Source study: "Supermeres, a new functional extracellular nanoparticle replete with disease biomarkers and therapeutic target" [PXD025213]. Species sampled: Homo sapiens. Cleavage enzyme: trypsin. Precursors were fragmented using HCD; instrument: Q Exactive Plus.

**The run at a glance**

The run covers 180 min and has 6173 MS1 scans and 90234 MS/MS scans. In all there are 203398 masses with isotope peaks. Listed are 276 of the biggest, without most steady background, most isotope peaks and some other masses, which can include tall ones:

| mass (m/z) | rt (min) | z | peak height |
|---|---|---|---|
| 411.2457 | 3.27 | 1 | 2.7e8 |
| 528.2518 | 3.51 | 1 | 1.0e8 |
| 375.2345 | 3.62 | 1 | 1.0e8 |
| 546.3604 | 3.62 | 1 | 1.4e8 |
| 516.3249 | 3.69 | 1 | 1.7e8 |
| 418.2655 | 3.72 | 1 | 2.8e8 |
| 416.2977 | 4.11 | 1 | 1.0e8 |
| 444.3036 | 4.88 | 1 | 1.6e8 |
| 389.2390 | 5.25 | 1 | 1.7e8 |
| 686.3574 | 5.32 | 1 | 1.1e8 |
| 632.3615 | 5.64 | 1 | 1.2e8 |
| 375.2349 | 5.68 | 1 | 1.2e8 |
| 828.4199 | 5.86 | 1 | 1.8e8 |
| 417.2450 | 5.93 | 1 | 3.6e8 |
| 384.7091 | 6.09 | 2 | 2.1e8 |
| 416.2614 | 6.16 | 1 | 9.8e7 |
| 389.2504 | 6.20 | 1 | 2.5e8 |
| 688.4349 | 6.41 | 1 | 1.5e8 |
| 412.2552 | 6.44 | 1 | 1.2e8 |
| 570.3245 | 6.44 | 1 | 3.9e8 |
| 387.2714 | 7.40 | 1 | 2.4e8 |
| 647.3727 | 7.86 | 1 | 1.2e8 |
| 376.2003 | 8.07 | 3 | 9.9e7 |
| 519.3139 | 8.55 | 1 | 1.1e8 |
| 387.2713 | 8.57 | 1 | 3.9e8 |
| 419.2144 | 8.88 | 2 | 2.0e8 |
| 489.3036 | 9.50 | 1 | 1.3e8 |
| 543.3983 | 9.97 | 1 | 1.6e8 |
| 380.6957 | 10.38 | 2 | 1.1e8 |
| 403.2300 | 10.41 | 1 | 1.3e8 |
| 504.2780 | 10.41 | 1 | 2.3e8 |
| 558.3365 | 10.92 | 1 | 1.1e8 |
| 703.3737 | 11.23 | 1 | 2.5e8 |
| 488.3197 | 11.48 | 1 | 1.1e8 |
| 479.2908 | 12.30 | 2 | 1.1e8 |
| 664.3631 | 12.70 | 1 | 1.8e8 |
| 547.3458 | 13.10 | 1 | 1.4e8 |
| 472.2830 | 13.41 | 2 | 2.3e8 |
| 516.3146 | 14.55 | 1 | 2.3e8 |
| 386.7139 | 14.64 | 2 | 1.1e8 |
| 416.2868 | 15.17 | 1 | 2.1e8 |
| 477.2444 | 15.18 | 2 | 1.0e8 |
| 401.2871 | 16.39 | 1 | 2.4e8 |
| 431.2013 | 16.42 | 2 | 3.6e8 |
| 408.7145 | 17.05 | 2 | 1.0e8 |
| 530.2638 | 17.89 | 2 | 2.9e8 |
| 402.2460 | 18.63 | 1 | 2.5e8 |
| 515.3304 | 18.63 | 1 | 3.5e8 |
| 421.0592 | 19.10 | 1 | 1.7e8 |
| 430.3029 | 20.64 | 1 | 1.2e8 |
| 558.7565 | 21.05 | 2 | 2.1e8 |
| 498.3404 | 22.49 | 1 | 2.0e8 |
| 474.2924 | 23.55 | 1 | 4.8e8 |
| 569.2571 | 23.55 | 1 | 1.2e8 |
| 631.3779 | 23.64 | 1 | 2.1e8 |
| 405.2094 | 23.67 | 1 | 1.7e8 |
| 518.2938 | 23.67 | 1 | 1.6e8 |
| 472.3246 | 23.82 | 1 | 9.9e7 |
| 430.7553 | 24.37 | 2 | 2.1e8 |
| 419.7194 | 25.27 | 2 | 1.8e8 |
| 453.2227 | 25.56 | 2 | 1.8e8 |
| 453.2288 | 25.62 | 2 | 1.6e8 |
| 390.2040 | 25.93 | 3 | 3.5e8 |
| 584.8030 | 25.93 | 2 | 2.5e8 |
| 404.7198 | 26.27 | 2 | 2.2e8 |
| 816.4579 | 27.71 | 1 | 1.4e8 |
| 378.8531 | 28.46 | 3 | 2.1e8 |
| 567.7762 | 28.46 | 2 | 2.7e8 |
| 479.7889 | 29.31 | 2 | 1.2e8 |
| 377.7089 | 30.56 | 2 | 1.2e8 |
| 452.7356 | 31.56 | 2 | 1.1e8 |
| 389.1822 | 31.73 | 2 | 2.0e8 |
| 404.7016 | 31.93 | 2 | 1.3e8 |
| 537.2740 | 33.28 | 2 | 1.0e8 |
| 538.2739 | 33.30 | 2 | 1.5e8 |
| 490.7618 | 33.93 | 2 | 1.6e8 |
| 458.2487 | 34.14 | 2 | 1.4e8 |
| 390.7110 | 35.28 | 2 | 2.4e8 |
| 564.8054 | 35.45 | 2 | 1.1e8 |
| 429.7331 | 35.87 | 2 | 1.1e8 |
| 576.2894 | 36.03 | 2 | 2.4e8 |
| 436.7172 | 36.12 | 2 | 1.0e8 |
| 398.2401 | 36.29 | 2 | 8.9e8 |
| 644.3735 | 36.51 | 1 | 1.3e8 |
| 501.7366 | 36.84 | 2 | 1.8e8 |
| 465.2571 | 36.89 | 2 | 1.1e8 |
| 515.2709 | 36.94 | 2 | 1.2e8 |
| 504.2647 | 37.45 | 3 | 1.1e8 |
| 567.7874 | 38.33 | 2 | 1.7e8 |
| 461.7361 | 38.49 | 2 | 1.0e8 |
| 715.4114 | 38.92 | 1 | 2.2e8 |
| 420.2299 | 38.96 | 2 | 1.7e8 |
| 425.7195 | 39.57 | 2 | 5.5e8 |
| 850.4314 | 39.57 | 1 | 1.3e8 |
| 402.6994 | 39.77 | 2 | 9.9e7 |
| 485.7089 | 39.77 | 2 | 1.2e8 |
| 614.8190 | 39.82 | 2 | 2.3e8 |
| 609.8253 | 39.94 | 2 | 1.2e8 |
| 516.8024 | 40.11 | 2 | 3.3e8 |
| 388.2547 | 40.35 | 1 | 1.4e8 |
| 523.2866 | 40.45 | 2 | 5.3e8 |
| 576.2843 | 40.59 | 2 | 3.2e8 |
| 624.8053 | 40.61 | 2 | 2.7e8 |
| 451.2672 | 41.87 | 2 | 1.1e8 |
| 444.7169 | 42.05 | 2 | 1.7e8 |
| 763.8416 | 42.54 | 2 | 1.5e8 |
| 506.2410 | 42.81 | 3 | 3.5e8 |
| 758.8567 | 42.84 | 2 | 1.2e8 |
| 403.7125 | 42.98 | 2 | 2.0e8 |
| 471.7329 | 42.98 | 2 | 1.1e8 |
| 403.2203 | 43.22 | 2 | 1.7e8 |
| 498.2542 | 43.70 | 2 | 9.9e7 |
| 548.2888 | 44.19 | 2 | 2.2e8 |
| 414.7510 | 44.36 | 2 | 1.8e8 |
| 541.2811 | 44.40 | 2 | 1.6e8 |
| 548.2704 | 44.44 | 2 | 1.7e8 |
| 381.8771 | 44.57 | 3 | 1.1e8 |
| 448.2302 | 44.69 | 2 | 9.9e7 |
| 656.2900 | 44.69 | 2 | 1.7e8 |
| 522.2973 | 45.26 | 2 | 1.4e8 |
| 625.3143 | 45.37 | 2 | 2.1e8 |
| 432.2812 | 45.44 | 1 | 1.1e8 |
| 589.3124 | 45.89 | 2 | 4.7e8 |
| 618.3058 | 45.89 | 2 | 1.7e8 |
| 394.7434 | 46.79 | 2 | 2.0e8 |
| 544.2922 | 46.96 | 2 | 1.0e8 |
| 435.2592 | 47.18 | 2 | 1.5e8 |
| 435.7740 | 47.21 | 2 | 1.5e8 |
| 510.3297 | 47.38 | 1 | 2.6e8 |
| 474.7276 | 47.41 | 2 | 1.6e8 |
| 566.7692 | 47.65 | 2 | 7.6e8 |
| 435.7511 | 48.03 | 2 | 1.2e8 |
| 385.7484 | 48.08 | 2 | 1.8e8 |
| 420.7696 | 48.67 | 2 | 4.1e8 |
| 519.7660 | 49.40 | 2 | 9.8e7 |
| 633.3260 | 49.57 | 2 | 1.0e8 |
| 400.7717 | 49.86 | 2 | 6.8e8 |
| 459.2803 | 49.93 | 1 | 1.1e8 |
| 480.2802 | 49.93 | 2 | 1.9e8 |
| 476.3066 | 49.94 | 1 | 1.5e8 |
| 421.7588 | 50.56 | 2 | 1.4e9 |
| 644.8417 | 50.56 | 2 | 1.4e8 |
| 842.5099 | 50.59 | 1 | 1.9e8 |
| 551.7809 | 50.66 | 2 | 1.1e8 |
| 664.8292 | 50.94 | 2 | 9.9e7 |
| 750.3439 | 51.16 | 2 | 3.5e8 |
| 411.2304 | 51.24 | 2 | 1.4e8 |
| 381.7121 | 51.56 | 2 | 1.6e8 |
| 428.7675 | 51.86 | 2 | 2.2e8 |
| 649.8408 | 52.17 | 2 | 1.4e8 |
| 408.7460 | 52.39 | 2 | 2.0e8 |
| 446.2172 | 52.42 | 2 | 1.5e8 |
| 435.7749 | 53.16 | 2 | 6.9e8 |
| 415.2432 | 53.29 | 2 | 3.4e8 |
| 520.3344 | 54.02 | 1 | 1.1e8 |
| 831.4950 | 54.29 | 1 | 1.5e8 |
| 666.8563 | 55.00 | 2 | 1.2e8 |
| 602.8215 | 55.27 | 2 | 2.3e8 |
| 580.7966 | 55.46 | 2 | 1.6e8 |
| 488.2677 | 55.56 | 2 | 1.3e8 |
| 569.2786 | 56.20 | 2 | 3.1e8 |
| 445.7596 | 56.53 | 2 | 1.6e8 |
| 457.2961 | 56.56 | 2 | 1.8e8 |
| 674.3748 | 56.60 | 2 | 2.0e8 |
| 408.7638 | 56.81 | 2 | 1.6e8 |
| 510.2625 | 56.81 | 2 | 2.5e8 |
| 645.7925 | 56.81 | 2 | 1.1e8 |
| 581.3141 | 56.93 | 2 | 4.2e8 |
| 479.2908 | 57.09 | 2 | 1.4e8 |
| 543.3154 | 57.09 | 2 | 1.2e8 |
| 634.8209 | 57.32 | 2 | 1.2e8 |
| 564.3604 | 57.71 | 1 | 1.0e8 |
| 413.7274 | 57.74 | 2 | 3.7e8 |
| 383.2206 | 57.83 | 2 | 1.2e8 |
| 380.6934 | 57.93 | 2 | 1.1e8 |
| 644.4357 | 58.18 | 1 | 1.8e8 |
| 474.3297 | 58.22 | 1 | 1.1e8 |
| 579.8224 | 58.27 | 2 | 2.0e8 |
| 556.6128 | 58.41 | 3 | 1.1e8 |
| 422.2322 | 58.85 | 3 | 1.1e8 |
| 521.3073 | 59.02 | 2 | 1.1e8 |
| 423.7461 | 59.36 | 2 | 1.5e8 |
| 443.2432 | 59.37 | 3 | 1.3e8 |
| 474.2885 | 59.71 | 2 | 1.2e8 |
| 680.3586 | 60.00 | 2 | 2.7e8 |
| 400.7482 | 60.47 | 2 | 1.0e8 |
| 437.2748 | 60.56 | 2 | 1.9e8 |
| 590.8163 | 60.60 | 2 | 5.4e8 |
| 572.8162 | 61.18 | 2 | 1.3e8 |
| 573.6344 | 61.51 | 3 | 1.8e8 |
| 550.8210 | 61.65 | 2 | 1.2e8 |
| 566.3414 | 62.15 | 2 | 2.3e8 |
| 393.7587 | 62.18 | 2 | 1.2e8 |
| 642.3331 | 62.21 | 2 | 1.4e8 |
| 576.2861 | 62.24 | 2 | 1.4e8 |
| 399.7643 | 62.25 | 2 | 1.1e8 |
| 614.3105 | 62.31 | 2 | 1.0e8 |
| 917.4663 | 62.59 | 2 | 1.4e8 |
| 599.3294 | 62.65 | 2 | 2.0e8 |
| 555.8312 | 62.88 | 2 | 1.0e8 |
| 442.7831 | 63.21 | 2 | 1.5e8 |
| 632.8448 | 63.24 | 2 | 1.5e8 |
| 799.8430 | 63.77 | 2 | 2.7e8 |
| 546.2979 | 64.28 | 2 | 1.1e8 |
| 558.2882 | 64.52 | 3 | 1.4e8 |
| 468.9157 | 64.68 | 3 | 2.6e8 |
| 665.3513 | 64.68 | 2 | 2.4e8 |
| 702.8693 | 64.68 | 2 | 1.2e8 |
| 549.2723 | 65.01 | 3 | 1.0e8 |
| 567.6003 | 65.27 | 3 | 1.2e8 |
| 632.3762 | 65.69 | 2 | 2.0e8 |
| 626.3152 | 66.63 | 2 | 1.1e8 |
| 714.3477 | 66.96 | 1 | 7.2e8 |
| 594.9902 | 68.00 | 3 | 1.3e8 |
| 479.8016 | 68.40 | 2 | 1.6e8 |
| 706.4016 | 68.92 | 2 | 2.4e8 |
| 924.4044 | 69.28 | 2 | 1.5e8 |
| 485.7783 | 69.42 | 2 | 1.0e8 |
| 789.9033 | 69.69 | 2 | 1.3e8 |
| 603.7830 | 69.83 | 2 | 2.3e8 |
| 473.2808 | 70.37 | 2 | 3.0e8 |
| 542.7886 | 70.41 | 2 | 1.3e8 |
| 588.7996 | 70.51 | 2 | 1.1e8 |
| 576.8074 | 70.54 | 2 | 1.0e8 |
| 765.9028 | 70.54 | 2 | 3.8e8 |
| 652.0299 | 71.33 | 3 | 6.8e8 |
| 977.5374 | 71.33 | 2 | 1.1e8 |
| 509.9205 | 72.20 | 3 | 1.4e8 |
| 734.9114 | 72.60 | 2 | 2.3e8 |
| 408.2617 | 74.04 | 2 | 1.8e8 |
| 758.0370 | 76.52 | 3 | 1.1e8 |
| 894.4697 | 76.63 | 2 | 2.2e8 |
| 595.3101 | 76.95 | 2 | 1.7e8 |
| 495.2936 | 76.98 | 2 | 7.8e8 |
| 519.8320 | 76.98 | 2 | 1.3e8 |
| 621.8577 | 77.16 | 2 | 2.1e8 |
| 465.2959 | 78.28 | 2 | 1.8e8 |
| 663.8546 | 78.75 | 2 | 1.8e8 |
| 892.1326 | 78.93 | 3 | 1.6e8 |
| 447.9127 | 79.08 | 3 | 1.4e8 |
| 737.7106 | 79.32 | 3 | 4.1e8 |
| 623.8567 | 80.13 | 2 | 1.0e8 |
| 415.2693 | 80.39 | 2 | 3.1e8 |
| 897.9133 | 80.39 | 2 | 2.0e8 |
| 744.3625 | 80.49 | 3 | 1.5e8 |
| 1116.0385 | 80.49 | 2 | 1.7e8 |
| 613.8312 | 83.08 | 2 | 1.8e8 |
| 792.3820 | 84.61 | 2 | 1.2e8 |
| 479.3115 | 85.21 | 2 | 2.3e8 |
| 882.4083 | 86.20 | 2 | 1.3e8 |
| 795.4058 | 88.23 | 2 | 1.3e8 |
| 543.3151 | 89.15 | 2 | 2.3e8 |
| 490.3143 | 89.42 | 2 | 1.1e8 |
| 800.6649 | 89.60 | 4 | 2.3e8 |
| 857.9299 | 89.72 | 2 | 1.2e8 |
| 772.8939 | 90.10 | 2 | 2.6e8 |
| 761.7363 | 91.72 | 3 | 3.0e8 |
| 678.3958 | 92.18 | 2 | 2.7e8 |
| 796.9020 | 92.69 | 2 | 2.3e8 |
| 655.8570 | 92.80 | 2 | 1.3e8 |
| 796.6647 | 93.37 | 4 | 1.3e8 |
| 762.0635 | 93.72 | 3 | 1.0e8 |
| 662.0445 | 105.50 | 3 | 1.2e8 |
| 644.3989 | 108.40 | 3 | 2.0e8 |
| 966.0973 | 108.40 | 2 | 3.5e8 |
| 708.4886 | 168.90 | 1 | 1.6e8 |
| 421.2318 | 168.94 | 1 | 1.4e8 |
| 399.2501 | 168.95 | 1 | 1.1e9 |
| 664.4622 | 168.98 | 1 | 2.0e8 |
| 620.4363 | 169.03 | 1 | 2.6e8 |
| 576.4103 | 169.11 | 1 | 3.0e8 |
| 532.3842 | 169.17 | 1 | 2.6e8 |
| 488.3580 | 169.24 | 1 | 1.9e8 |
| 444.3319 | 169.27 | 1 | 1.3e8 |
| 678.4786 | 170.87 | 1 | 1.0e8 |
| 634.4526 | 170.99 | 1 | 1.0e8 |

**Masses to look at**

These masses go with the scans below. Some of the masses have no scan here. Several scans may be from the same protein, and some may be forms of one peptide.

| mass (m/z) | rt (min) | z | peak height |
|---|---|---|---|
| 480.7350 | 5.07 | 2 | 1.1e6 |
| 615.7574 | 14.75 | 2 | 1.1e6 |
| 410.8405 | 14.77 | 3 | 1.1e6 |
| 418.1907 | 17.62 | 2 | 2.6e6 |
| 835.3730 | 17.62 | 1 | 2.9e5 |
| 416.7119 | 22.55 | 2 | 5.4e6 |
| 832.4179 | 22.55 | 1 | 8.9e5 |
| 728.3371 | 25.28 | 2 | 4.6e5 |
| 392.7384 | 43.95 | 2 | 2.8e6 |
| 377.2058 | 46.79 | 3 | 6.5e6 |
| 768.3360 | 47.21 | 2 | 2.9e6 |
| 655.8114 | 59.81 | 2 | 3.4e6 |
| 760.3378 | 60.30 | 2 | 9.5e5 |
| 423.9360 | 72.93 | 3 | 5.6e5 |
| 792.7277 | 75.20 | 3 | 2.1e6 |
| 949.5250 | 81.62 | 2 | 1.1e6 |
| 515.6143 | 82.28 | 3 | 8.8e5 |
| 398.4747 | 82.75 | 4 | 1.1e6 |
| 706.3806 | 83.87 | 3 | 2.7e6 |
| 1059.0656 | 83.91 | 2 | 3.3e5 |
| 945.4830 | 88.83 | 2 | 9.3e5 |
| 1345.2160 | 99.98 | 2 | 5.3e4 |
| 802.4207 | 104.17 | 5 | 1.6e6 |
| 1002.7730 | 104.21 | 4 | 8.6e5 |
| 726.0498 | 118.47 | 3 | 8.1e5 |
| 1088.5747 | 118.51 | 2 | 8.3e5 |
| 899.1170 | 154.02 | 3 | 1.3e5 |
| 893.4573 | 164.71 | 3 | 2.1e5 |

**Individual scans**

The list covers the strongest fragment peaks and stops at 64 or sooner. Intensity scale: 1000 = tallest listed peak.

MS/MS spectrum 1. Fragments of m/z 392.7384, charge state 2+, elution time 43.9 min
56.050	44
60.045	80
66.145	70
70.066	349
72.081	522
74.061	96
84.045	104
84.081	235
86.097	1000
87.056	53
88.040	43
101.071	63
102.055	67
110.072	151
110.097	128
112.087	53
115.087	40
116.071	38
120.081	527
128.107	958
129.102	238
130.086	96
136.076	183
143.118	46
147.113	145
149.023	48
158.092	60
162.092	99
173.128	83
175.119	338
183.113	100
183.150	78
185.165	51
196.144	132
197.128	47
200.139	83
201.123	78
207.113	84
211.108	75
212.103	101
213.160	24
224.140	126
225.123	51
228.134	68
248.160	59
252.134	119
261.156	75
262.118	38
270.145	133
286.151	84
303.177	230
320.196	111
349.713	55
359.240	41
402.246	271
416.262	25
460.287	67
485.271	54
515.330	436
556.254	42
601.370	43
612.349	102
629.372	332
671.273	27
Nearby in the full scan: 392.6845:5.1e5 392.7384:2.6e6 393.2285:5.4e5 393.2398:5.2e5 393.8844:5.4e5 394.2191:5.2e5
Peak identities: 86.097 = Imm-L/I, 72.081 = Imm-V, 515.330 = y4, 70.066 = Imm-P, 175.119 = y1, 303.177 = y2, 270.145 = b3, 252.134 = b3-H2O, 84.045 = Imm-Q-NH3, 74.061 = a1, 286.151 = y2-NH3, 101.071 = Imm-Q, 158.092 = y1-NH3, 112.087 = Imm-R-NH3, 416.262 = y3
Hits: {"TPAVIQR": "95%"}
From: Ral guanine nucleotide dissociation stimulator-like 1 (RGL1, Q9NZL6)

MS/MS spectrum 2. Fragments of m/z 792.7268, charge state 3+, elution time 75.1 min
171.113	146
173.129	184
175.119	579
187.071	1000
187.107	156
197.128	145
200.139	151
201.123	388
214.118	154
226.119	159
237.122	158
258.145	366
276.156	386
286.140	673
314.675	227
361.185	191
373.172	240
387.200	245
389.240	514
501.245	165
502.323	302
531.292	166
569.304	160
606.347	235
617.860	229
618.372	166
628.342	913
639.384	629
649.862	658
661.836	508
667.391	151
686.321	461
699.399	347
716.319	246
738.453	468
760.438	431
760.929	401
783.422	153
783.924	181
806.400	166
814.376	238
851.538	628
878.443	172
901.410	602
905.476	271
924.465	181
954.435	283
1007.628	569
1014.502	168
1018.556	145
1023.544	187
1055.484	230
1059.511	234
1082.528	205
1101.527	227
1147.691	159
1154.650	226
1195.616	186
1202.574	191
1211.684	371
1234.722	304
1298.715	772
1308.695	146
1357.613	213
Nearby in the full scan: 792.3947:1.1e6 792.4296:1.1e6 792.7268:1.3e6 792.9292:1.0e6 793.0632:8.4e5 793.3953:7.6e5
Peak identities: 901.410 = y8, 175.119 = y1, 686.321 = y6, 716.319 = b7, 387.200 = y3, 814.376 = y7, 1059.511 = b10, 1101.527 = y10, 1202.574 = y11, 1014.502 = y9, 501.245 = y4, 200.139 = b2
Hits: {"AKDDGTQPFVLTSLSQGQNPDR with an M+2 precursor": "99%"}
From: Low-density lipoprotein receptor-related protein 5 (LRP5, O75197)

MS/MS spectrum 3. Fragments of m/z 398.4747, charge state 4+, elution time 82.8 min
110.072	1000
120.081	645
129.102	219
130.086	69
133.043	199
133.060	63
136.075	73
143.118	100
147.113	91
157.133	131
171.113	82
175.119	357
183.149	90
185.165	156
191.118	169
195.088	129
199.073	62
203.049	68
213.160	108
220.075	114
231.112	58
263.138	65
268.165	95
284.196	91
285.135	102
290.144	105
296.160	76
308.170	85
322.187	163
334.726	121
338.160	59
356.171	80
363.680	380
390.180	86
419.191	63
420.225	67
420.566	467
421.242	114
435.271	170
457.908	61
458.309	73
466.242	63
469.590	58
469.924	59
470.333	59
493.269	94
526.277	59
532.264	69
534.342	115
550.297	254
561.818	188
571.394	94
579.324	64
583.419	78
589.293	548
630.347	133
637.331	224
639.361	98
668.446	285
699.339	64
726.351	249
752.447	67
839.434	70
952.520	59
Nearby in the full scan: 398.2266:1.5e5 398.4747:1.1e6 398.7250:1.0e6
Peak identities: 110.072 = Imm-H, 120.081 = Imm-F, 589.293 = y5, 420.566 = y11+++, 363.680 = y6++, 175.119 = y1, 726.351 = y6, 561.818 = y10++, 630.347 = y11++, 157.133 = a2, 195.088 = internal-HG, 290.144 = y2, 285.135 = internal-FH, 143.118 = internal-GI-CO, 639.361 = b6, 493.269 = y13+++, 284.196 = internal-GIL, 308.170 = internal-HGI, 171.113 = internal-GI, 356.171 = internal-AFH, 839.434 = y7, 420.225 = y7++, 752.447 = b7, 419.191 = y3, 526.277 = b5, 469.924 = y12+++ iso1, 952.520 = y8, 469.590 = y12+++
Hits: {"LAFHGILLHGLEDR": "99%"}
From: Selenocysteine-specific elongation factor (EEFSEC, P57772)

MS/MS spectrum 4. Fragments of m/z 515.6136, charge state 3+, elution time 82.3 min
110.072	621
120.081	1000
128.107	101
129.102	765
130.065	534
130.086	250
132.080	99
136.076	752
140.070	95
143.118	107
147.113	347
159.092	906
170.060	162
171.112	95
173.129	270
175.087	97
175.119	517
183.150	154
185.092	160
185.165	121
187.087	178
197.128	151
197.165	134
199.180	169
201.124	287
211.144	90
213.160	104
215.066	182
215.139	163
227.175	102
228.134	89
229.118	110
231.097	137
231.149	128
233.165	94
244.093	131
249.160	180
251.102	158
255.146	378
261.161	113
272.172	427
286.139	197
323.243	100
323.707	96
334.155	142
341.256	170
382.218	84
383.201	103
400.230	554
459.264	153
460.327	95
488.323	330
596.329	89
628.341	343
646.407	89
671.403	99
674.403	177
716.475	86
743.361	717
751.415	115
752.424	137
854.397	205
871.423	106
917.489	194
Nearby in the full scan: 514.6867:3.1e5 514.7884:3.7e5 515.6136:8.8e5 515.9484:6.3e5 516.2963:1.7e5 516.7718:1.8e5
Peak identities: 120.081 = Imm-F, 159.092 = Imm-W, 743.361 = y6, 400.230 = y3, 175.119 = y1, 272.172 = y2, 255.146 = y2-NH3, 628.341 = y5, 488.323 = b4, 201.124 = internal-DL-CO, 854.397 = y7-NH3, 917.489 = b7, 674.403 = b5, 341.256 = b3, 334.155 = internal-FW, 244.093 = internal-QD, 185.165 = internal-VL-CO, 261.161 = internal-LF, 229.118 = internal-DL, 871.423 = y7, 213.160 = internal-VL, 383.201 = y3-NH3, 323.243 = b3-H2O, 460.327 = a4, 233.165 = internal-LF-CO, 211.144 = b2-NH3, 646.407 = a5, 382.218 = y3-H2O
Hits: {"KVLFWQDLDQPR": "99%"}
From: Low-density lipoprotein receptor-related protein 5 (LRP5, O75197)

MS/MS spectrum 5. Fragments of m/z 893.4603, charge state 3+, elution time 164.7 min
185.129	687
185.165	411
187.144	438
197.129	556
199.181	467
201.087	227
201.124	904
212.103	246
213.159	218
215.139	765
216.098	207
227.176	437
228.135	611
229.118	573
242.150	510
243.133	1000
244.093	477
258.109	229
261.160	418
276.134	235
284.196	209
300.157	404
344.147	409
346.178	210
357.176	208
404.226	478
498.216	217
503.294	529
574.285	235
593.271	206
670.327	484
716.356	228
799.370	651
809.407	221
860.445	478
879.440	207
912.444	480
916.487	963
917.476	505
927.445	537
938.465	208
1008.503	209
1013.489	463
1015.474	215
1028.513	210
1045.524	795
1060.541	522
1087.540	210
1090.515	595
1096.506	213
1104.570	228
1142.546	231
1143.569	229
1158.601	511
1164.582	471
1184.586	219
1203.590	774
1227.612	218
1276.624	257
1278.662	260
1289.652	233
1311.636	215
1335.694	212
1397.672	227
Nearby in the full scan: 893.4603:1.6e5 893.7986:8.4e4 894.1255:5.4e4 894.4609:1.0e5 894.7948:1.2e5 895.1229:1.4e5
Peak identities: 916.487 = y9, 1045.524 = y10, 503.294 = y5, 1158.601 = y11, 404.226 = y4, 1276.624 = b12, 1289.652 = y12, 1104.570 = b10, 1087.540 = b10-NH3, 1028.513 = y10-NH3
Hits: {"TFDSLIQDALDGLMLEGENIVSAAR": "90%"}
From: Exocyst complex component 7 (EXOC7, Q9UPT5)

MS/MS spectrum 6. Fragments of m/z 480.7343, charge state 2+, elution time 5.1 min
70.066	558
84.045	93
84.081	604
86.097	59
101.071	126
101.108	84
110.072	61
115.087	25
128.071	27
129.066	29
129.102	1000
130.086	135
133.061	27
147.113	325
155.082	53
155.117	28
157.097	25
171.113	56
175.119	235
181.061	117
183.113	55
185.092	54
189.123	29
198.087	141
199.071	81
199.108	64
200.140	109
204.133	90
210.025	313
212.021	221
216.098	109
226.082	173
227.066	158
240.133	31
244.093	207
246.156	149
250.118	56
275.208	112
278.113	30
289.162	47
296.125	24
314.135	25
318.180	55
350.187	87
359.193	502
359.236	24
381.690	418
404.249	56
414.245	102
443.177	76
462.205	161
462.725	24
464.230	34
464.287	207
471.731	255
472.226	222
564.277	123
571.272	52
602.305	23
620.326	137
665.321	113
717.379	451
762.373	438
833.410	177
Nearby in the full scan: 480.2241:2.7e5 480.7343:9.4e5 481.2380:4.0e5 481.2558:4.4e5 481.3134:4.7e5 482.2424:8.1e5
Peak identities: 129.102 = y1-H2O, 84.081 = Imm-K-NH3, 70.066 = Imm-P, 359.193 = y6++, 717.379 = y6, 147.113 = y1, 471.731 = precursor-H2O++, 472.226 = precursor-NH3++, 244.093 = b2, 226.082 = b2-H2O, 227.066 = b2-NH3, 620.326 = y5, 130.086 = y1-NH3, 101.071 = a1, 275.208 = y2, 216.098 = a2, 84.045 = Imm-E-H2O, 350.187 = y6-H2O++, 101.108 = Imm-K, 443.177 = internal-PSEE, 404.249 = y3, 571.272 = internal-PSEEK, 314.135 = internal-PSE, 296.125 = internal-PSE-H2O
Hits: {"QDPSEEKK": "99%"}
From: Calsyntenin-1 (CLSTN1, O94985)

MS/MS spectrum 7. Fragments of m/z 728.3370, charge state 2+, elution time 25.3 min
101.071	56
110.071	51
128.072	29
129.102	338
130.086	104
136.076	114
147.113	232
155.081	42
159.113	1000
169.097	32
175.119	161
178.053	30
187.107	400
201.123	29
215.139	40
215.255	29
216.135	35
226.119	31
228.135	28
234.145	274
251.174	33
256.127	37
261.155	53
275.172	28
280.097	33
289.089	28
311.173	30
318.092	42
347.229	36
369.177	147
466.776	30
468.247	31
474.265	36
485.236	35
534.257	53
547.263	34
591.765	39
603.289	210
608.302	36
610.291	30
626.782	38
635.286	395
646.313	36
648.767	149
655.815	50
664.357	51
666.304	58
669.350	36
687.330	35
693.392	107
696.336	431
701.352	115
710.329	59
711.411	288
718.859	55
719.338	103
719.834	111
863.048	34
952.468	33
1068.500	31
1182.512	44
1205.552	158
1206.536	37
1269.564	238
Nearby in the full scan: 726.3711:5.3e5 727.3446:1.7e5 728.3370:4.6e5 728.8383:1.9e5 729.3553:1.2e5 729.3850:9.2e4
Peak identities: 159.113 = a2, 696.336 = precursor-CH4SO++, 187.107 = b2, 635.286 = y11++, 129.102 = y1-H2O, 234.145 = y2, 1269.564 = y11, 147.113 = y1, 603.289 = y11-CH4SO++, 719.834 = precursor-H2O++ iso1, 130.086 = y1-NH3, 719.338 = precursor-H2O++, 534.257 = y9++, 1182.512 = y10, 318.092 = internal-SDD, 591.765 = y10++, 256.127 = b3-H2O, 347.229 = y3, 608.302 = y5, 216.135 = y2-H2O, 952.468 = y8, 169.097 = b2-H2O, 201.123 = internal-IS
Hits: {"SVSDDSEKNM(ox)ISK": "99%"}
From: Cullin-3 (CUL3, Q13618)

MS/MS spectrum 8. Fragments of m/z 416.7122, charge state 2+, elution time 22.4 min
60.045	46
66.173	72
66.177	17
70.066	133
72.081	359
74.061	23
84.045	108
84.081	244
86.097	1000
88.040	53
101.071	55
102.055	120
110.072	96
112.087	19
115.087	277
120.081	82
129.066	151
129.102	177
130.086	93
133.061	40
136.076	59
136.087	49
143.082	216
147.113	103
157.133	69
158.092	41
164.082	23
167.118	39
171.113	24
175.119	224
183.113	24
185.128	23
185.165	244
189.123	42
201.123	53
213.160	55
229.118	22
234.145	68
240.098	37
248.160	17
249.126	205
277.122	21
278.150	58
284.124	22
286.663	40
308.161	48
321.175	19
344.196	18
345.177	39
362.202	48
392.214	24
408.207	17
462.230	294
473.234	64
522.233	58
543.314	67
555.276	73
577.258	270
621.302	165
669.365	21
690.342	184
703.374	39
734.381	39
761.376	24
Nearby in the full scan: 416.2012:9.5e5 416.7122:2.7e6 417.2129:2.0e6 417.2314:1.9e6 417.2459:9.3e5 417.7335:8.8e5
Peak identities: 86.097 = Imm-L/I, 462.230 = y4, 115.087 = a2, 577.258 = y5, 175.119 = y1, 143.082 = b2, 690.342 = y6, 102.055 = Imm-E, 84.045 = Imm-E-H2O, 88.040 = Imm-D, 158.092 = y1-NH3, 761.376 = y7, 74.061 = Imm-T, 112.087 = Imm-R-NH3
Hits: {"AALDGTER": "99%"}
From: Low-density lipoprotein receptor-related protein 5 (LRP5, O75197) (or a close relative)
Looks chimeric with: VIVC(cam)NTK, 2+, precursor 417.23. Ions: 147.113 = y1, 213.160 = b2, 248.160 = y2, 362.202 = y3, 522.233 = y4, 621.302 = y5, 734.381 = y6

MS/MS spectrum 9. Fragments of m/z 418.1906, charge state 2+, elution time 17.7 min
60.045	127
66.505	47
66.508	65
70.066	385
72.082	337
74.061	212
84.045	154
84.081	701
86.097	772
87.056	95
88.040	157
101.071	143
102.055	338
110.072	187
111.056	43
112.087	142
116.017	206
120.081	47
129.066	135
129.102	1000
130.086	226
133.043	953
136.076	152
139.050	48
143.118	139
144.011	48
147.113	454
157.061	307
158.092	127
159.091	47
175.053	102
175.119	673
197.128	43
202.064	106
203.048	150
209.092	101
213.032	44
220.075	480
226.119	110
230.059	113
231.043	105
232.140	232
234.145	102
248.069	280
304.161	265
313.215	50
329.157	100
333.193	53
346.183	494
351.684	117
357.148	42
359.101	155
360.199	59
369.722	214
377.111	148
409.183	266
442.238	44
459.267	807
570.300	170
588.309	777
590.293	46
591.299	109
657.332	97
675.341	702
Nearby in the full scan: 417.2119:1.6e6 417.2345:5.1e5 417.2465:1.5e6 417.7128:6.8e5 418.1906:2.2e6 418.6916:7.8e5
Peak identities: 133.043 = a1, 459.267 = y4, 588.309 = y5, 86.097 = Imm-L/I, 675.341 = y6, 175.119 = y1, 346.183 = y3, 220.075 = a2, 102.055 = Imm-E, 248.069 = b2, 409.183 = precursor-H2O++, 232.140 = y2, 570.300 = y5-H2O, 359.101 = b3-H2O, 84.045 = Imm-E-H2O, 377.111 = b3, 112.087 = Imm-R-NH3, 158.092 = y1-NH3, 60.045 = Imm-S, 230.059 = b2-H2O, 329.157 = y3-NH3, 657.332 = y6-H2O, 87.056 = Imm-N, 442.238 = y4-NH3
Hits: {"C(cam)SELNGR": "99%"}
From: Calsyntenin-1 (CLSTN1, O94985) (or a close relative)

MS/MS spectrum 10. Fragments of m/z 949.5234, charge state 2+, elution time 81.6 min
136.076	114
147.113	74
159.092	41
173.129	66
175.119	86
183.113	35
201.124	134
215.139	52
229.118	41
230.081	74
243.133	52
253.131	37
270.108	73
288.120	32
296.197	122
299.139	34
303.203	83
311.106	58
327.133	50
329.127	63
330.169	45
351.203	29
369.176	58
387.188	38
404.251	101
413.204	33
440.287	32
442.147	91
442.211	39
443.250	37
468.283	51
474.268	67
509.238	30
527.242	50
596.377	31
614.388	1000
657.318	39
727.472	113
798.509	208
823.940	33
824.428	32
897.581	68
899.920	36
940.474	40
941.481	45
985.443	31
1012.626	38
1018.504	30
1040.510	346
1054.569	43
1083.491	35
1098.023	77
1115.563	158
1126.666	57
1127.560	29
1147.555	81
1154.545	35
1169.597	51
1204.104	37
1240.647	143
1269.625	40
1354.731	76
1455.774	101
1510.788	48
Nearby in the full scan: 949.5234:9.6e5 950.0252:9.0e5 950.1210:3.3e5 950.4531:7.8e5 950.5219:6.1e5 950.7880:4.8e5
Peak identities: 614.388 = y6, 798.509 = y8, 201.124 = b2, 296.197 = b3-H2O, 727.472 = y7, 1455.774 = y14, 404.251 = y4, 303.203 = y3, 1354.731 = y13, 147.113 = y1, 897.581 = y9, 173.129 = a2, 215.139 = internal-LT, 243.133 = internal-LE, 468.283 = internal-PLTGV, 443.250 = b4, 1083.491 = b10-NH3, 183.113 = b2-H2O, 440.287 = y9-H2O++, 596.377 = y6-H2O
Hits: {"ISLETNNNDVAIPLTGVK": "99%"}
From: Low-density lipoprotein receptor-related protein 5 (LRP5, O75197)

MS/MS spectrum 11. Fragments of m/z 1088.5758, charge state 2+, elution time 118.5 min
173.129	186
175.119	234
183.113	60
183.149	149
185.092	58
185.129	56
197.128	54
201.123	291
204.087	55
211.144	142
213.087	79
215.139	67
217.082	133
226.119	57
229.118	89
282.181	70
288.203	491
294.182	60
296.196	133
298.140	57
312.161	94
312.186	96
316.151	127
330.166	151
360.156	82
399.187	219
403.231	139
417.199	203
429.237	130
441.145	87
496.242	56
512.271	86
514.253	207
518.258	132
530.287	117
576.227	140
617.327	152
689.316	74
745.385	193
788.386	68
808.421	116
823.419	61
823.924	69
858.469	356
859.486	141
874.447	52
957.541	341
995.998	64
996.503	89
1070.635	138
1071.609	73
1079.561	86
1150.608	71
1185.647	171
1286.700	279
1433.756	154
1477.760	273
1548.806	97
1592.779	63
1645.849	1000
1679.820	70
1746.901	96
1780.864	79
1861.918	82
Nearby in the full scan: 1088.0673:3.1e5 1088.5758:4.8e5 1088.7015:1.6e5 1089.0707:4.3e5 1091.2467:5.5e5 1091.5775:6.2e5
Peak identities: 1645.849 = y14, 288.203 = y2, 858.469 = y7, 957.541 = y8, 201.123 = b2, 1286.700 = y11, 175.119 = y1, 417.199 = internal-SLDT, 745.385 = y6, 173.129 = a2, 1185.647 = y10, 1433.756 = y12, 617.327 = y5, 330.166 = internal-LDT, 403.231 = y3, 1070.635 = y9, 296.196 = b3-H2O, 217.082 = internal-DT, 518.258 = y4, 429.237 = b4, 316.151 = internal-SLD, 530.287 = b5, 1548.806 = y13, 1746.901 = y15, 229.118 = internal-LD, 512.271 = b5-H2O, 1079.561 = precursor-NH3++, 1861.918 = y16, 360.156 = internal-PDF, 213.087 = internal-PD, 689.316 = internal-PDFTDI, 823.924 = y14++ iso1, 823.419 = y14++, 183.113 = b2-H2O, 185.092 = internal-PD-CO, 298.140 = internal-SLD-H2O
Hits: {"ISLDTPDFTDIVLQVDDIR with an M+1 precursor": "99%"}
From: Low-density lipoprotein receptor-related protein 5 (LRP5, O75197)

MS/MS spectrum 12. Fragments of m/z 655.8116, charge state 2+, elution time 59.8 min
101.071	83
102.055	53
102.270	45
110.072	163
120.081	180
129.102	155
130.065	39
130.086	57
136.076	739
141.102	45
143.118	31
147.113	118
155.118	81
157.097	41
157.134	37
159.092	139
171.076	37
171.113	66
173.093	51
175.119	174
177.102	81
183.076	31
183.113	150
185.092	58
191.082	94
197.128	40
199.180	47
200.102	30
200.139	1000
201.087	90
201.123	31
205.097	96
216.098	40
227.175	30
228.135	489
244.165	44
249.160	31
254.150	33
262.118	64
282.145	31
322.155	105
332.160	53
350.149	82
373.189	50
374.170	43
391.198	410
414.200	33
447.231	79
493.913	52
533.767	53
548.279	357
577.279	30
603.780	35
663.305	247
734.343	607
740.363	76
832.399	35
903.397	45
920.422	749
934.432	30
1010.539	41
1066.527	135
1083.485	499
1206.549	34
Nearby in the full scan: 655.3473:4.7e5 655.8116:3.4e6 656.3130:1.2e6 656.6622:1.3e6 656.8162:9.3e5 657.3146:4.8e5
Peak identities: 200.139 = a2, 920.422 = y8, 136.076 = Imm-Y, 734.343 = y7, 1083.485 = y9, 228.135 = b2, 391.198 = b3, 548.279 = y5, 663.305 = y6, 175.119 = y1, 159.092 = Imm-W, 322.155 = internal-YW-CO, 350.149 = internal-YW, 447.231 = y4, 332.160 = y6++, 373.189 = b3-H2O, 903.397 = b8-H2O, 374.170 = b3-NH3, 216.098 = internal-TN, 577.279 = b4
Hits: {"NLYWADTGTNR": "99%"}
From: Low-density lipoprotein receptor-related protein 5 (LRP5, O75197) (or a close relative)

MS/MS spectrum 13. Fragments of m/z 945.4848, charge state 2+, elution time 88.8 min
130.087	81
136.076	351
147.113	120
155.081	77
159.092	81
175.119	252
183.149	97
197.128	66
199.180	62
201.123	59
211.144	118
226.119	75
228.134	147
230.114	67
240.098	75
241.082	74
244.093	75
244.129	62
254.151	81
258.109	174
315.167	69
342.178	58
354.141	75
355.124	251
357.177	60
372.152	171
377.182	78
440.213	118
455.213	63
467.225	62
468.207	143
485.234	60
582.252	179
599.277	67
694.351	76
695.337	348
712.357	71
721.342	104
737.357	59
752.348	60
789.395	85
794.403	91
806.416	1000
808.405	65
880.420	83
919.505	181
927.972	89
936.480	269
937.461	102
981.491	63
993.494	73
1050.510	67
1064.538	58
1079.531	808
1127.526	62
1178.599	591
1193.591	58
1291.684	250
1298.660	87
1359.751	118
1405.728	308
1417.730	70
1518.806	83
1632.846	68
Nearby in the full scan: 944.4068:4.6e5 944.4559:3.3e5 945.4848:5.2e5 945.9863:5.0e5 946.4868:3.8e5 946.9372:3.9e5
Peak identities: 806.416 = y7, 1079.531 = y9, 1178.599 = y10, 695.337 = b6-NH3, 1405.728 = y12, 936.480 = precursor-H2O++, 175.119 = y1, 355.124 = b3-NH3, 1291.684 = y11, 919.505 = y8, 582.252 = b5-NH3, 258.109 = b2, 372.152 = b3, 228.134 = internal-NL, 468.207 = b4-NH3, 211.144 = internal-IP, 183.149 = internal-IP-CO, 794.403 = b7-NH3, 789.395 = y7-NH3, 1518.806 = y13, 694.351 = b6-H2O, 244.093 = internal-EN, 354.141 = b3-H2O, 240.098 = b2-H2O, 241.082 = b2-NH3, 712.357 = b6, 1632.846 = y14, 230.114 = a2, 599.277 = b5, 467.225 = b4-H2O, 485.234 = b4, 357.177 = internal-ENL, 342.178 = internal-NLN
Hits: {"QENLNLVC(cam)IPTSFQAR": "99%"}
From: Ribose-5-phosphate isomerase (RPIA, P49247)

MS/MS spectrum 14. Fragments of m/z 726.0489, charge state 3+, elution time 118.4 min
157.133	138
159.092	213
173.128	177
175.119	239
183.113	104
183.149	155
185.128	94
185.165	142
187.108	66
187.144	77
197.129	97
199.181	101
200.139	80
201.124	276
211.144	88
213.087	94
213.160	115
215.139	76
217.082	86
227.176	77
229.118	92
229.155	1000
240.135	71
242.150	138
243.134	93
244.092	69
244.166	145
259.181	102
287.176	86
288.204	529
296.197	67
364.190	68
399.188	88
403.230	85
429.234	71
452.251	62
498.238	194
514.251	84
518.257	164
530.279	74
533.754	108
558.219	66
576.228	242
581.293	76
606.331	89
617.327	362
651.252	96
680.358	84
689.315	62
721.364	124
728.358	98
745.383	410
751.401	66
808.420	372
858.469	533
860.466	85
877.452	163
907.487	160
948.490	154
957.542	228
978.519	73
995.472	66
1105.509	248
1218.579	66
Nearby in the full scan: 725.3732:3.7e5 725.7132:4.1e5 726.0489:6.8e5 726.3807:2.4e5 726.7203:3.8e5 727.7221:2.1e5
Peak identities: 858.469 = y7, 288.204 = y2, 745.383 = y6, 617.327 = y5, 201.124 = b2, 1105.509 = b10, 576.228 = internal-PDFTD, 175.119 = y1, 957.542 = y8, 173.128 = a2, 518.257 = y4, 183.113 = b2-H2O, 728.358 = y6-NH3, 403.230 = y3, 530.279 = b5, 429.234 = b4, 364.190 = y6-H2O++, 296.197 = b3-H2O, 1218.579 = b11, 689.315 = internal-PDFTDI
Hits: {"ISLDTPDFTDIVLQVDDIR with an M+1 precursor": "99%"}
From: Low-density lipoprotein receptor-related protein 5 (LRP5, O75197)

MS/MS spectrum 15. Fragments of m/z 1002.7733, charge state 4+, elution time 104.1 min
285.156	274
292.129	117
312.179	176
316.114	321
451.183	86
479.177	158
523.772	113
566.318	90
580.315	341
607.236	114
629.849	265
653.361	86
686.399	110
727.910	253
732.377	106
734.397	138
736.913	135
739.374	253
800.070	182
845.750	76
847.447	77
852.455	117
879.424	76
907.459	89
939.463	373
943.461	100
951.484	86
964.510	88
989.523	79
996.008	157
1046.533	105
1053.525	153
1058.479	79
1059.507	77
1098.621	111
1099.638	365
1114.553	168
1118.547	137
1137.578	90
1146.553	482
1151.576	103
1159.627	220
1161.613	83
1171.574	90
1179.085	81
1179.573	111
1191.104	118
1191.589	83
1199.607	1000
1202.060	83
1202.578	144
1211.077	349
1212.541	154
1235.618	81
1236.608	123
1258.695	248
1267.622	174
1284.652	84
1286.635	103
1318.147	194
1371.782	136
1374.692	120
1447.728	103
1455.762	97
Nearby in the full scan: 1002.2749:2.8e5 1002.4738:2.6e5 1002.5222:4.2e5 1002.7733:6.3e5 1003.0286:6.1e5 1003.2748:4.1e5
Peak identities: 1146.553 = y20++, 939.463 = y16++, 1211.077 = y21++, 580.315 = b11++, 316.114 = internal-EGE, 285.156 = b3, 629.849 = b12++, 727.910 = b14-H2O++, 739.374 = y6, 1258.695 = b12, 1159.627 = b11, 1318.147 = y23++, 1267.622 = y22++, 1114.553 = y20-CH4SO++, 996.008 = y17++, 1053.525 = y18++, 1202.578 = y21-NH3++, 734.397 = b7, 1371.782 = b13, 736.913 = b14++, 1374.692 = y24++, 852.455 = y7, 523.772 = b10++, 686.399 = b13++, 732.377 = y12++, 1046.533 = b10, 1202.060 = y21-H2O++, 1235.618 = y22-CH4SO++, 989.523 = y8
Hits: {"GVQIQAHPSQLVLTLEGEDLGELDKAM(ox)QHISYLNSR with an M+2 precursor": "90%"}
From: Calsyntenin-1 (CLSTN1, O94985)

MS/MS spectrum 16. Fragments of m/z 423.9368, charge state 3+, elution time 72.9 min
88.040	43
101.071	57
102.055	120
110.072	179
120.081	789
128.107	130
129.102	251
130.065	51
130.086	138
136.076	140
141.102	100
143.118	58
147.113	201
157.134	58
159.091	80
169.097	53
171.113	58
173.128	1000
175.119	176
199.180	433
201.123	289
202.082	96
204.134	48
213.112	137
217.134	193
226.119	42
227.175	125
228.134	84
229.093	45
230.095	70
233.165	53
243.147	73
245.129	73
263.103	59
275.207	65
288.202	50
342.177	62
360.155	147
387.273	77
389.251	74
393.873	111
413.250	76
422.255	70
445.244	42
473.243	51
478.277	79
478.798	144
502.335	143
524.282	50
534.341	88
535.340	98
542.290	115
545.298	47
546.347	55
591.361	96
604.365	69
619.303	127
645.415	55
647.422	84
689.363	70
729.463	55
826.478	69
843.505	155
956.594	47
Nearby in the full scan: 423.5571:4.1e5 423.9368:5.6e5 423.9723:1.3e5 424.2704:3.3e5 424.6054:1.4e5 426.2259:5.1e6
Peak identities: 173.128 = a2, 201.123 = b2, 129.102 = y1-H2O, 147.113 = y1, 843.505 = y7, 478.798 = y8++, 502.335 = y4, 130.086 = y1-NH3, 535.340 = y9++, 389.251 = y3, 422.255 = y7++, 826.478 = y7-NH3, 275.207 = y2, 342.177 = internal-LNN, 729.463 = y6, 956.594 = y8
Hits: {"SLILNNIINKK": "99%"}
From: Kinetochore-associated protein 1 (KNTC1, P50748)

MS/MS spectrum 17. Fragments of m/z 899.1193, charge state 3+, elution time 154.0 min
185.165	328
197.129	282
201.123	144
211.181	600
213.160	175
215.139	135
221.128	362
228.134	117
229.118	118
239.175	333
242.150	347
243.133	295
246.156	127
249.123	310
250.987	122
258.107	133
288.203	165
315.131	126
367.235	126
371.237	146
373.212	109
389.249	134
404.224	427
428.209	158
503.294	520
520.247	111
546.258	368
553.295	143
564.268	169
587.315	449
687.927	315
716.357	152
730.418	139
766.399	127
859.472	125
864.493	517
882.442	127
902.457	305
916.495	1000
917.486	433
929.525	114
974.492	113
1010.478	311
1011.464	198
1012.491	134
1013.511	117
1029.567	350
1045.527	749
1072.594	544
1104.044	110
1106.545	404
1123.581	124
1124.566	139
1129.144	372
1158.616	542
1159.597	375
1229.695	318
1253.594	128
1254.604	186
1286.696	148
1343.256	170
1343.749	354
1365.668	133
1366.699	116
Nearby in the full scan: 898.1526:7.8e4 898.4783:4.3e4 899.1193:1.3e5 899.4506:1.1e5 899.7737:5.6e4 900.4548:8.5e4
Peak identities: 916.495 = y9, 1045.527 = y10, 1158.616 = y11, 503.294 = y5, 404.224 = y4, 546.258 = b5-H2O, 221.128 = a2, 249.123 = b2, 564.268 = b5, 730.418 = y7, 246.156 = y2, 315.131 = internal-QDA, 859.472 = y8
Hits: {"TFDSLIQDALDGLM(ox)LEGENIVSAAR with an M+1 precursor": "85%", "another sequence or form": "15%"}
From: Exocyst complex component 7 (EXOC7, Q9UPT5)

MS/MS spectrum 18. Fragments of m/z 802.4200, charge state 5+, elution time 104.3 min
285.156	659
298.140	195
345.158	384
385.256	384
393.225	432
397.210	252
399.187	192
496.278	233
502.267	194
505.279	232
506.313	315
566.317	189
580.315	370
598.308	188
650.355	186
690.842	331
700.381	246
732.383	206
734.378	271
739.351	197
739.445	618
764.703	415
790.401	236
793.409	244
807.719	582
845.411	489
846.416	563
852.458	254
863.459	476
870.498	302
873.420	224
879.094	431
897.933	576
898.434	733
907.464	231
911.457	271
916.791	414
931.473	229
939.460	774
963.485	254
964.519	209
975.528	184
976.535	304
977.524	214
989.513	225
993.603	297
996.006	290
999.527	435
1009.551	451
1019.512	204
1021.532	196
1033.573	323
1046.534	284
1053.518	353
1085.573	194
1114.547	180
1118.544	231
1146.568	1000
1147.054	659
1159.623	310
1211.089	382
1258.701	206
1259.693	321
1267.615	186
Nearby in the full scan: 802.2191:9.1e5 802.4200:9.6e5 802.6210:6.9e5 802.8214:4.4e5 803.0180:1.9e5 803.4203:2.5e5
Peak identities: 939.460 = y16++, 285.156 = b3, 807.719 = y21+++, 845.411 = y22+++, 999.527 = b19-H2O++, 879.094 = y23+++, 764.703 = y20+++, 916.791 = y24+++, 580.315 = b11++, 1053.518 = y18++, 1159.623 = b11, 996.006 = y17++, 1046.534 = b10, 852.458 = y7, 700.381 = y12-CH4SO++, 907.464 = y16-CH4SO++, 989.513 = y8, 732.383 = y12++, 1258.701 = b12, 1267.615 = y22++
Hits: {"GVQIQAHPSQLVLTLEGEDLGELDKAM(ox)QHISYLNSR with an M+2 precursor": "90%"}
From: Calsyntenin-1 (CLSTN1, O94985)

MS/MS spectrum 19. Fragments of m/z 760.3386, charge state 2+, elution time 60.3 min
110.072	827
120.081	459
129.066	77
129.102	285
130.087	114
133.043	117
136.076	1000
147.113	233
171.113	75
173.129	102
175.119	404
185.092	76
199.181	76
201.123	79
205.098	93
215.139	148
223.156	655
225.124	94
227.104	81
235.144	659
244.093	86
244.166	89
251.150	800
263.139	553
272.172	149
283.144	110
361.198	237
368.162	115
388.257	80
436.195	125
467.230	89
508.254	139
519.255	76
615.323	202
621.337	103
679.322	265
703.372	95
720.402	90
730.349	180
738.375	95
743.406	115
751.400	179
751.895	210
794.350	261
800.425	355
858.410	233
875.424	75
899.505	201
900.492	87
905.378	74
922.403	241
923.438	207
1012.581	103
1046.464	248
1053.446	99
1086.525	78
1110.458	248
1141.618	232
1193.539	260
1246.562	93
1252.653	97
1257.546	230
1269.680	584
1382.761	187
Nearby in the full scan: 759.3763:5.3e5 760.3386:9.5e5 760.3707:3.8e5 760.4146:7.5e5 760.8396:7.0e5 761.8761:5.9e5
Peak identities: 136.076 = Imm-Y, 235.144 = a2, 263.139 = b2, 120.081 = Imm-F, 175.119 = y1, 679.322 = y6, 794.350 = y7, 1193.539 = y11-CH4SO, 1110.458 = y10, 1046.464 = y10-CH4SO, 922.403 = y8, 858.410 = y8-CH4SO, 1257.546 = y11, 615.323 = y6-CH4SO, 730.349 = y7-CH4SO, 436.195 = y3, 368.162 = internal-YFG, 1053.446 = y9, 467.230 = b4, 905.378 = y8-NH3
Hits: {"VYFGMQDGSVNM(ox)R": "99%"}
From: Ribose-5-phosphate isomerase (RPIA, P49247)

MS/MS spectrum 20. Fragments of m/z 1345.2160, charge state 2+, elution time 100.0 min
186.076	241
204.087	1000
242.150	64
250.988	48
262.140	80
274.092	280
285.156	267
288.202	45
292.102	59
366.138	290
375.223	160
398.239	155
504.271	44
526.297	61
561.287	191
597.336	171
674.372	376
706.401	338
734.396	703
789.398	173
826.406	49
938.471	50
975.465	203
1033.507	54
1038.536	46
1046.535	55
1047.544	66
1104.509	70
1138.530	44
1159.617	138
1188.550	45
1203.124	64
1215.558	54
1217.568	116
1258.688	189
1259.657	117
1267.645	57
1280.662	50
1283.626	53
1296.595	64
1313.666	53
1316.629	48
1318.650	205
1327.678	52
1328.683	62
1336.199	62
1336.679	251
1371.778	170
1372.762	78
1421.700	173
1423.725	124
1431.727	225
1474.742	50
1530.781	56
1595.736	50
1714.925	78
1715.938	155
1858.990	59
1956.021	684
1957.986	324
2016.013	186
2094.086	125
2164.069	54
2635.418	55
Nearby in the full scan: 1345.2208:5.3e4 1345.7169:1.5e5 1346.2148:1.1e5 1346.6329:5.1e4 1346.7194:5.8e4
Peak identities: 734.396 = b7, 1956.021 = y18, 674.372 = y6, 706.401 = a7, 285.156 = b3, 1336.679 = precursor-NH3++, 1431.727 = y13, 1318.650 = y12, 975.465 = y9, 561.287 = y5, 1258.688 = b12, 2016.013 = b19, 789.398 = y7, 597.336 = b6, 1371.778 = b13, 375.223 = y3, 398.239 = b4, 1715.938 = b16 iso1, 1159.617 = b11, 1217.568 = y11, 262.140 = y2, 1714.925 = b16, 1104.509 = y10, 1047.544 = b10 iso1, 1203.124 = y22++, 242.150 = internal-QI, 1336.199 = precursor-H2O++, 526.297 = b5, 1858.990 = y17, 1530.781 = y14, 1046.535 = b10, 1038.536 = y19-NH3++, 504.271 = y4
Hits: {"GVQIQAHPSQLVLTLEGEDLGELDK": "99%"}
From: Calsyntenin-1 (CLSTN1, O94985)

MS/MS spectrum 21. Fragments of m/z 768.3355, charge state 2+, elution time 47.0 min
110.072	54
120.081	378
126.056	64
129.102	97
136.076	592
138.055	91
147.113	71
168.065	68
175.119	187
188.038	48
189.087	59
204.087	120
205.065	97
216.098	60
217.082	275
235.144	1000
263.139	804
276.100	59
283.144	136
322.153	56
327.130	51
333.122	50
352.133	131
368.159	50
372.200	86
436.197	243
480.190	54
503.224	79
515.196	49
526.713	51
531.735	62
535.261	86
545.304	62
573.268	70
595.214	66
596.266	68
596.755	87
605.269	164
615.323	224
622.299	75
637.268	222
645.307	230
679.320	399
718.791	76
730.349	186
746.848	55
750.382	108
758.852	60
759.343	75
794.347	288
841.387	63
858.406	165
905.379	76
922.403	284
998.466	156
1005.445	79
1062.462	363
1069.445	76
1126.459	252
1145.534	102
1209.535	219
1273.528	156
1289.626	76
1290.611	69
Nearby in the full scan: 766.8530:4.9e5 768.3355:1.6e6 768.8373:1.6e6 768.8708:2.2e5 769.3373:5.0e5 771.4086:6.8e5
Compared with scan 19, the neutral mass is about 15.99 Da heavier. The peaks in common include scan 19's b2, y1, y3, y6, y7 and y8. Moved by the same mass: scan 19's y9 to 1069.445, y10 to 1126.459, y11 to 1273.528.
Peak identities: 235.144 = a2, 263.139 = b2, 136.076 = Imm-Y, 679.320 = y6, 120.081 = Imm-F, 1062.462 = y10-CH4SO, 794.347 = y7, 922.403 = y8, 1126.459 = y10, 436.197 = y3, 615.323 = y6-CH4SO, 637.268 = y11++, 1209.535 = y11-CH4SO, 175.119 = y1, 730.349 = y7-CH4SO, 858.406 = y8-CH4SO, 605.269 = y5-NH3, 1273.528 = y11, 352.133 = internal-FGM(ox), 205.065 = internal-GM(ox), 535.261 = y4, 372.200 = y3-CH4SO, 1005.445 = y9-CH4SO, 1069.445 = y9, 718.791 = y12++, 905.379 = y8-NH3, 622.299 = y5, 276.100 = internal-M(ox)Q, 322.153 = y2, 480.190 = internal-FGM(ox)Q, 526.713 = y9-NH3++, 368.159 = internal-YFG, 333.122 = internal-GM(ox)Q, 515.196 = internal-YFGM(ox)
Hits: {"VYFGM(ox)QDGSVNM(ox)R": "99%"}
From: Ribose-5-phosphate isomerase (RPIA, P49247)

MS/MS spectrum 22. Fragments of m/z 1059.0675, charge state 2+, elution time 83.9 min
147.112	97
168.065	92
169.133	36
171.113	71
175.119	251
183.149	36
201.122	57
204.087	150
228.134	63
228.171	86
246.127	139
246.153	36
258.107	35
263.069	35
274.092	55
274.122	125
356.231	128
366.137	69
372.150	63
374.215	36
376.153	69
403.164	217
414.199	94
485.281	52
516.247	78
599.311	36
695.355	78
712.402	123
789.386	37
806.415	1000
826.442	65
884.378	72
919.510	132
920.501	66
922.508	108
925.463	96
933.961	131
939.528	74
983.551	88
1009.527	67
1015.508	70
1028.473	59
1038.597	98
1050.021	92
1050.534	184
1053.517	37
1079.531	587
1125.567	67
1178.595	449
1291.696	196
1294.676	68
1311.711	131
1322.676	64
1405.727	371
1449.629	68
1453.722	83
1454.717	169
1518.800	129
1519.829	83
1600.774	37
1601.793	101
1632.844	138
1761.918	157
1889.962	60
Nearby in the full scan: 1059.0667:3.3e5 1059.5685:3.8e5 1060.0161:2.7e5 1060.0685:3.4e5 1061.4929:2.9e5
Relative to scan 13, this peptide measures about 227.17 Da heavier. The peaks in common include that scan's y7, y8, y9, y10, y11, y12, y13 and y14. Moved by the same mass: scan 13's b2 to 485.281 (b4 here), b3 to 599.311 (b5 here), b4 to 712.402 (b6 here), b5 to 826.442 (b7 here), b6 to 939.528 (b8 here).
Peak identities: 806.415 = y7, 1079.531 = y9, 1178.595 = y10, 1405.727 = y12, 175.119 = y1, 1291.696 = y11, 1050.534 = precursor-NH3++, 1761.918 = y15, 1632.844 = y14, 919.510 = y8, 1311.711 = b11, 1518.800 = y13, 356.231 = b3, 712.402 = b6, 922.508 = b8-NH3, 1038.597 = b9, 228.171 = b2, 939.528 = b8, 1294.676 = b11-NH3, 1009.527 = y17++, 826.442 = b7, 228.134 = internal-NL, 372.150 = internal-QEN, 1889.962 = y16, 485.281 = b4, 789.386 = y7-NH3, 374.215 = y3, 246.153 = y2, 599.311 = b5, 258.107 = internal-QE
Hits: {"VKQENLNLVC(cam)IPTSFQAR": "99%"}
From: Ribose-5-phosphate isomerase (RPIA, P49247)
Looks chimeric with: C(cam)LELFSELAEDKENYKK, 2+, precursor 1058.52. Ions: 147.112 = y1, 274.122 = b2, 403.164 = b3, 516.247 = b4, 1053.517 = y8, 1453.722 = y12

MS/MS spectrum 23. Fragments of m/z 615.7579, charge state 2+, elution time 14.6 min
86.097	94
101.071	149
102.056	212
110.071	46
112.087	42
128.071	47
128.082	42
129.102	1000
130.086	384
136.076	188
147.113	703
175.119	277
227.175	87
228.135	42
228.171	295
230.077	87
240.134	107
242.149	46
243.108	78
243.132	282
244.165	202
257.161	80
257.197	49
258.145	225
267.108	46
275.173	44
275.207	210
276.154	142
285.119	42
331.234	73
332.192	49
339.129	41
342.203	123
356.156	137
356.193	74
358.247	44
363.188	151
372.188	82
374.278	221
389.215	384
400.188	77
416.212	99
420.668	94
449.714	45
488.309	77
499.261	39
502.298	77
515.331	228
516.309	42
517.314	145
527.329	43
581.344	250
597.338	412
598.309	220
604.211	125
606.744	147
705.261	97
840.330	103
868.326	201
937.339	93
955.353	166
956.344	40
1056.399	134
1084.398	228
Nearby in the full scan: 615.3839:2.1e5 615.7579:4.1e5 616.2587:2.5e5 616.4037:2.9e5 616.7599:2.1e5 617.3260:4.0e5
Peak identities: 129.102 = y1-H2O, 147.113 = y1, 130.086 = y1-NH3, 1084.398 = b9, 258.145 = y2-H2O, 102.056 = Imm-E, 868.326 = b7, 136.076 = Imm-Y, 955.353 = b8, 363.188 = y3, 606.744 = precursor-H2O++, 276.154 = y2, 1056.399 = a9, 604.211 = b5, 840.330 = a7, 705.261 = b6, 937.339 = b8-H2O, 449.714 = y7++, 112.087 = Imm-R-NH3
Hits: {"GC(cam)DRDTYSEK": "99%"}
From: Calsyntenin-1 (CLSTN1, O94985)

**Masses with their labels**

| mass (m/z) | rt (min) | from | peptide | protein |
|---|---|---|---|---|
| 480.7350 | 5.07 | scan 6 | QDPSEEKK | CLSTN1 |
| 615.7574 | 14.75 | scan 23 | GC(cam)DRDTYSEK | CLSTN1 |
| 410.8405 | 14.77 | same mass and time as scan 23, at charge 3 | GC(cam)DRDTYSEK | CLSTN1 |
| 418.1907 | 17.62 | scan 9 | C(cam)SELNGR | CLSTN1 (or a close relative) |
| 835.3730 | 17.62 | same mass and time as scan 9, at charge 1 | C(cam)SELNGR | CLSTN1 (or a close relative) |
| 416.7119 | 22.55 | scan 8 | AALDGTER | LRP5 (or a close relative) |
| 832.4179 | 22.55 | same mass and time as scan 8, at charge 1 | AALDGTER | LRP5 (or a close relative) |
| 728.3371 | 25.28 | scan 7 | SVSDDSEKNM(ox)ISK | CUL3 |
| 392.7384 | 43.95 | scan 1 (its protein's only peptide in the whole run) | TPAVIQR | RGL1 (rests on one peptide) |
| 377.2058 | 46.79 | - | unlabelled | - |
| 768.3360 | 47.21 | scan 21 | VYFGM(ox)QDGSVNM(ox)R | RPIA |
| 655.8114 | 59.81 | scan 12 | NLYWADTGTNR | LRP5 (or a close relative) |
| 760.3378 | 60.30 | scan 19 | VYFGMQDGSVNM(ox)R | RPIA |
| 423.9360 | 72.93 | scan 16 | SLILNNIINKK | KNTC1 |
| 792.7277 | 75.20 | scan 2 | AKDDGTQPFVLTSLSQGQNPDR with an M+2 precursor | LRP5 |
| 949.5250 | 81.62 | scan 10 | ISLETNNNDVAIPLTGVK | LRP5 |
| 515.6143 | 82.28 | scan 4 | KVLFWQDLDQPR | LRP5 |
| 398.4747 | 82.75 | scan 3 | LAFHGILLHGLEDR | EEFSEC |
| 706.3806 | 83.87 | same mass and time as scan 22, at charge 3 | VKQENLNLVC(cam)IPTSFQAR | RPIA |
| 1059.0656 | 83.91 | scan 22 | VKQENLNLVC(cam)IPTSFQAR | RPIA |
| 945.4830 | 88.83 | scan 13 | QENLNLVC(cam)IPTSFQAR | RPIA |
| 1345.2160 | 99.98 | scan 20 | GVQIQAHPSQLVLTLEGEDLGELDK | CLSTN1 |
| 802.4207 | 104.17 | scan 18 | GVQIQAHPSQLVLTLEGEDLGELDKAM(ox)QHISYLNSR with an M+2 precursor | CLSTN1 |
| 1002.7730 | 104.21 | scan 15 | GVQIQAHPSQLVLTLEGEDLGELDKAM(ox)QHISYLNSR with an M+2 precursor | CLSTN1 |
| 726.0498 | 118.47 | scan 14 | ISLDTPDFTDIVLQVDDIR with an M+1 precursor | LRP5 |
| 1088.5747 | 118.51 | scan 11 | ISLDTPDFTDIVLQVDDIR with an M+1 precursor | LRP5 |
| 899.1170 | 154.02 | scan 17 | TFDSLIQDALDGLM(ox)LEGENIVSAAR with an M+1 precursor | EXOC7 |
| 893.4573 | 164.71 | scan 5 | TFDSLIQDALDGLMLEGENIVSAAR | EXOC7 |

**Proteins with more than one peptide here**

- Scans 2, 4, 8, 10, 11, 12 and 14: 6 peptides of Low-density lipoprotein receptor-related protein 5 (LRP5, O75197). These scans cover residues 143-154, 355-373, 658-675, 731-741, 1003-1024 and 1096-1103 of its 1615 residues. 2 of the peptides could also come from a close relative.
- Scans 6, 9, 15, 18, 20 and 23: 5 peptides of Calsyntenin-1 (CLSTN1, O94985). These scans cover residues 313-322, 433-440, 576-611 and 794-800 of its 981 residues. 1 of the peptides could also come from a close relative.
- Scans 13, 19, 21 and 22: 3 peptides of Ribose-5-phosphate isomerase (RPIA, P49247). These scans cover residues 119-136 and 294-306 of its 311 residues.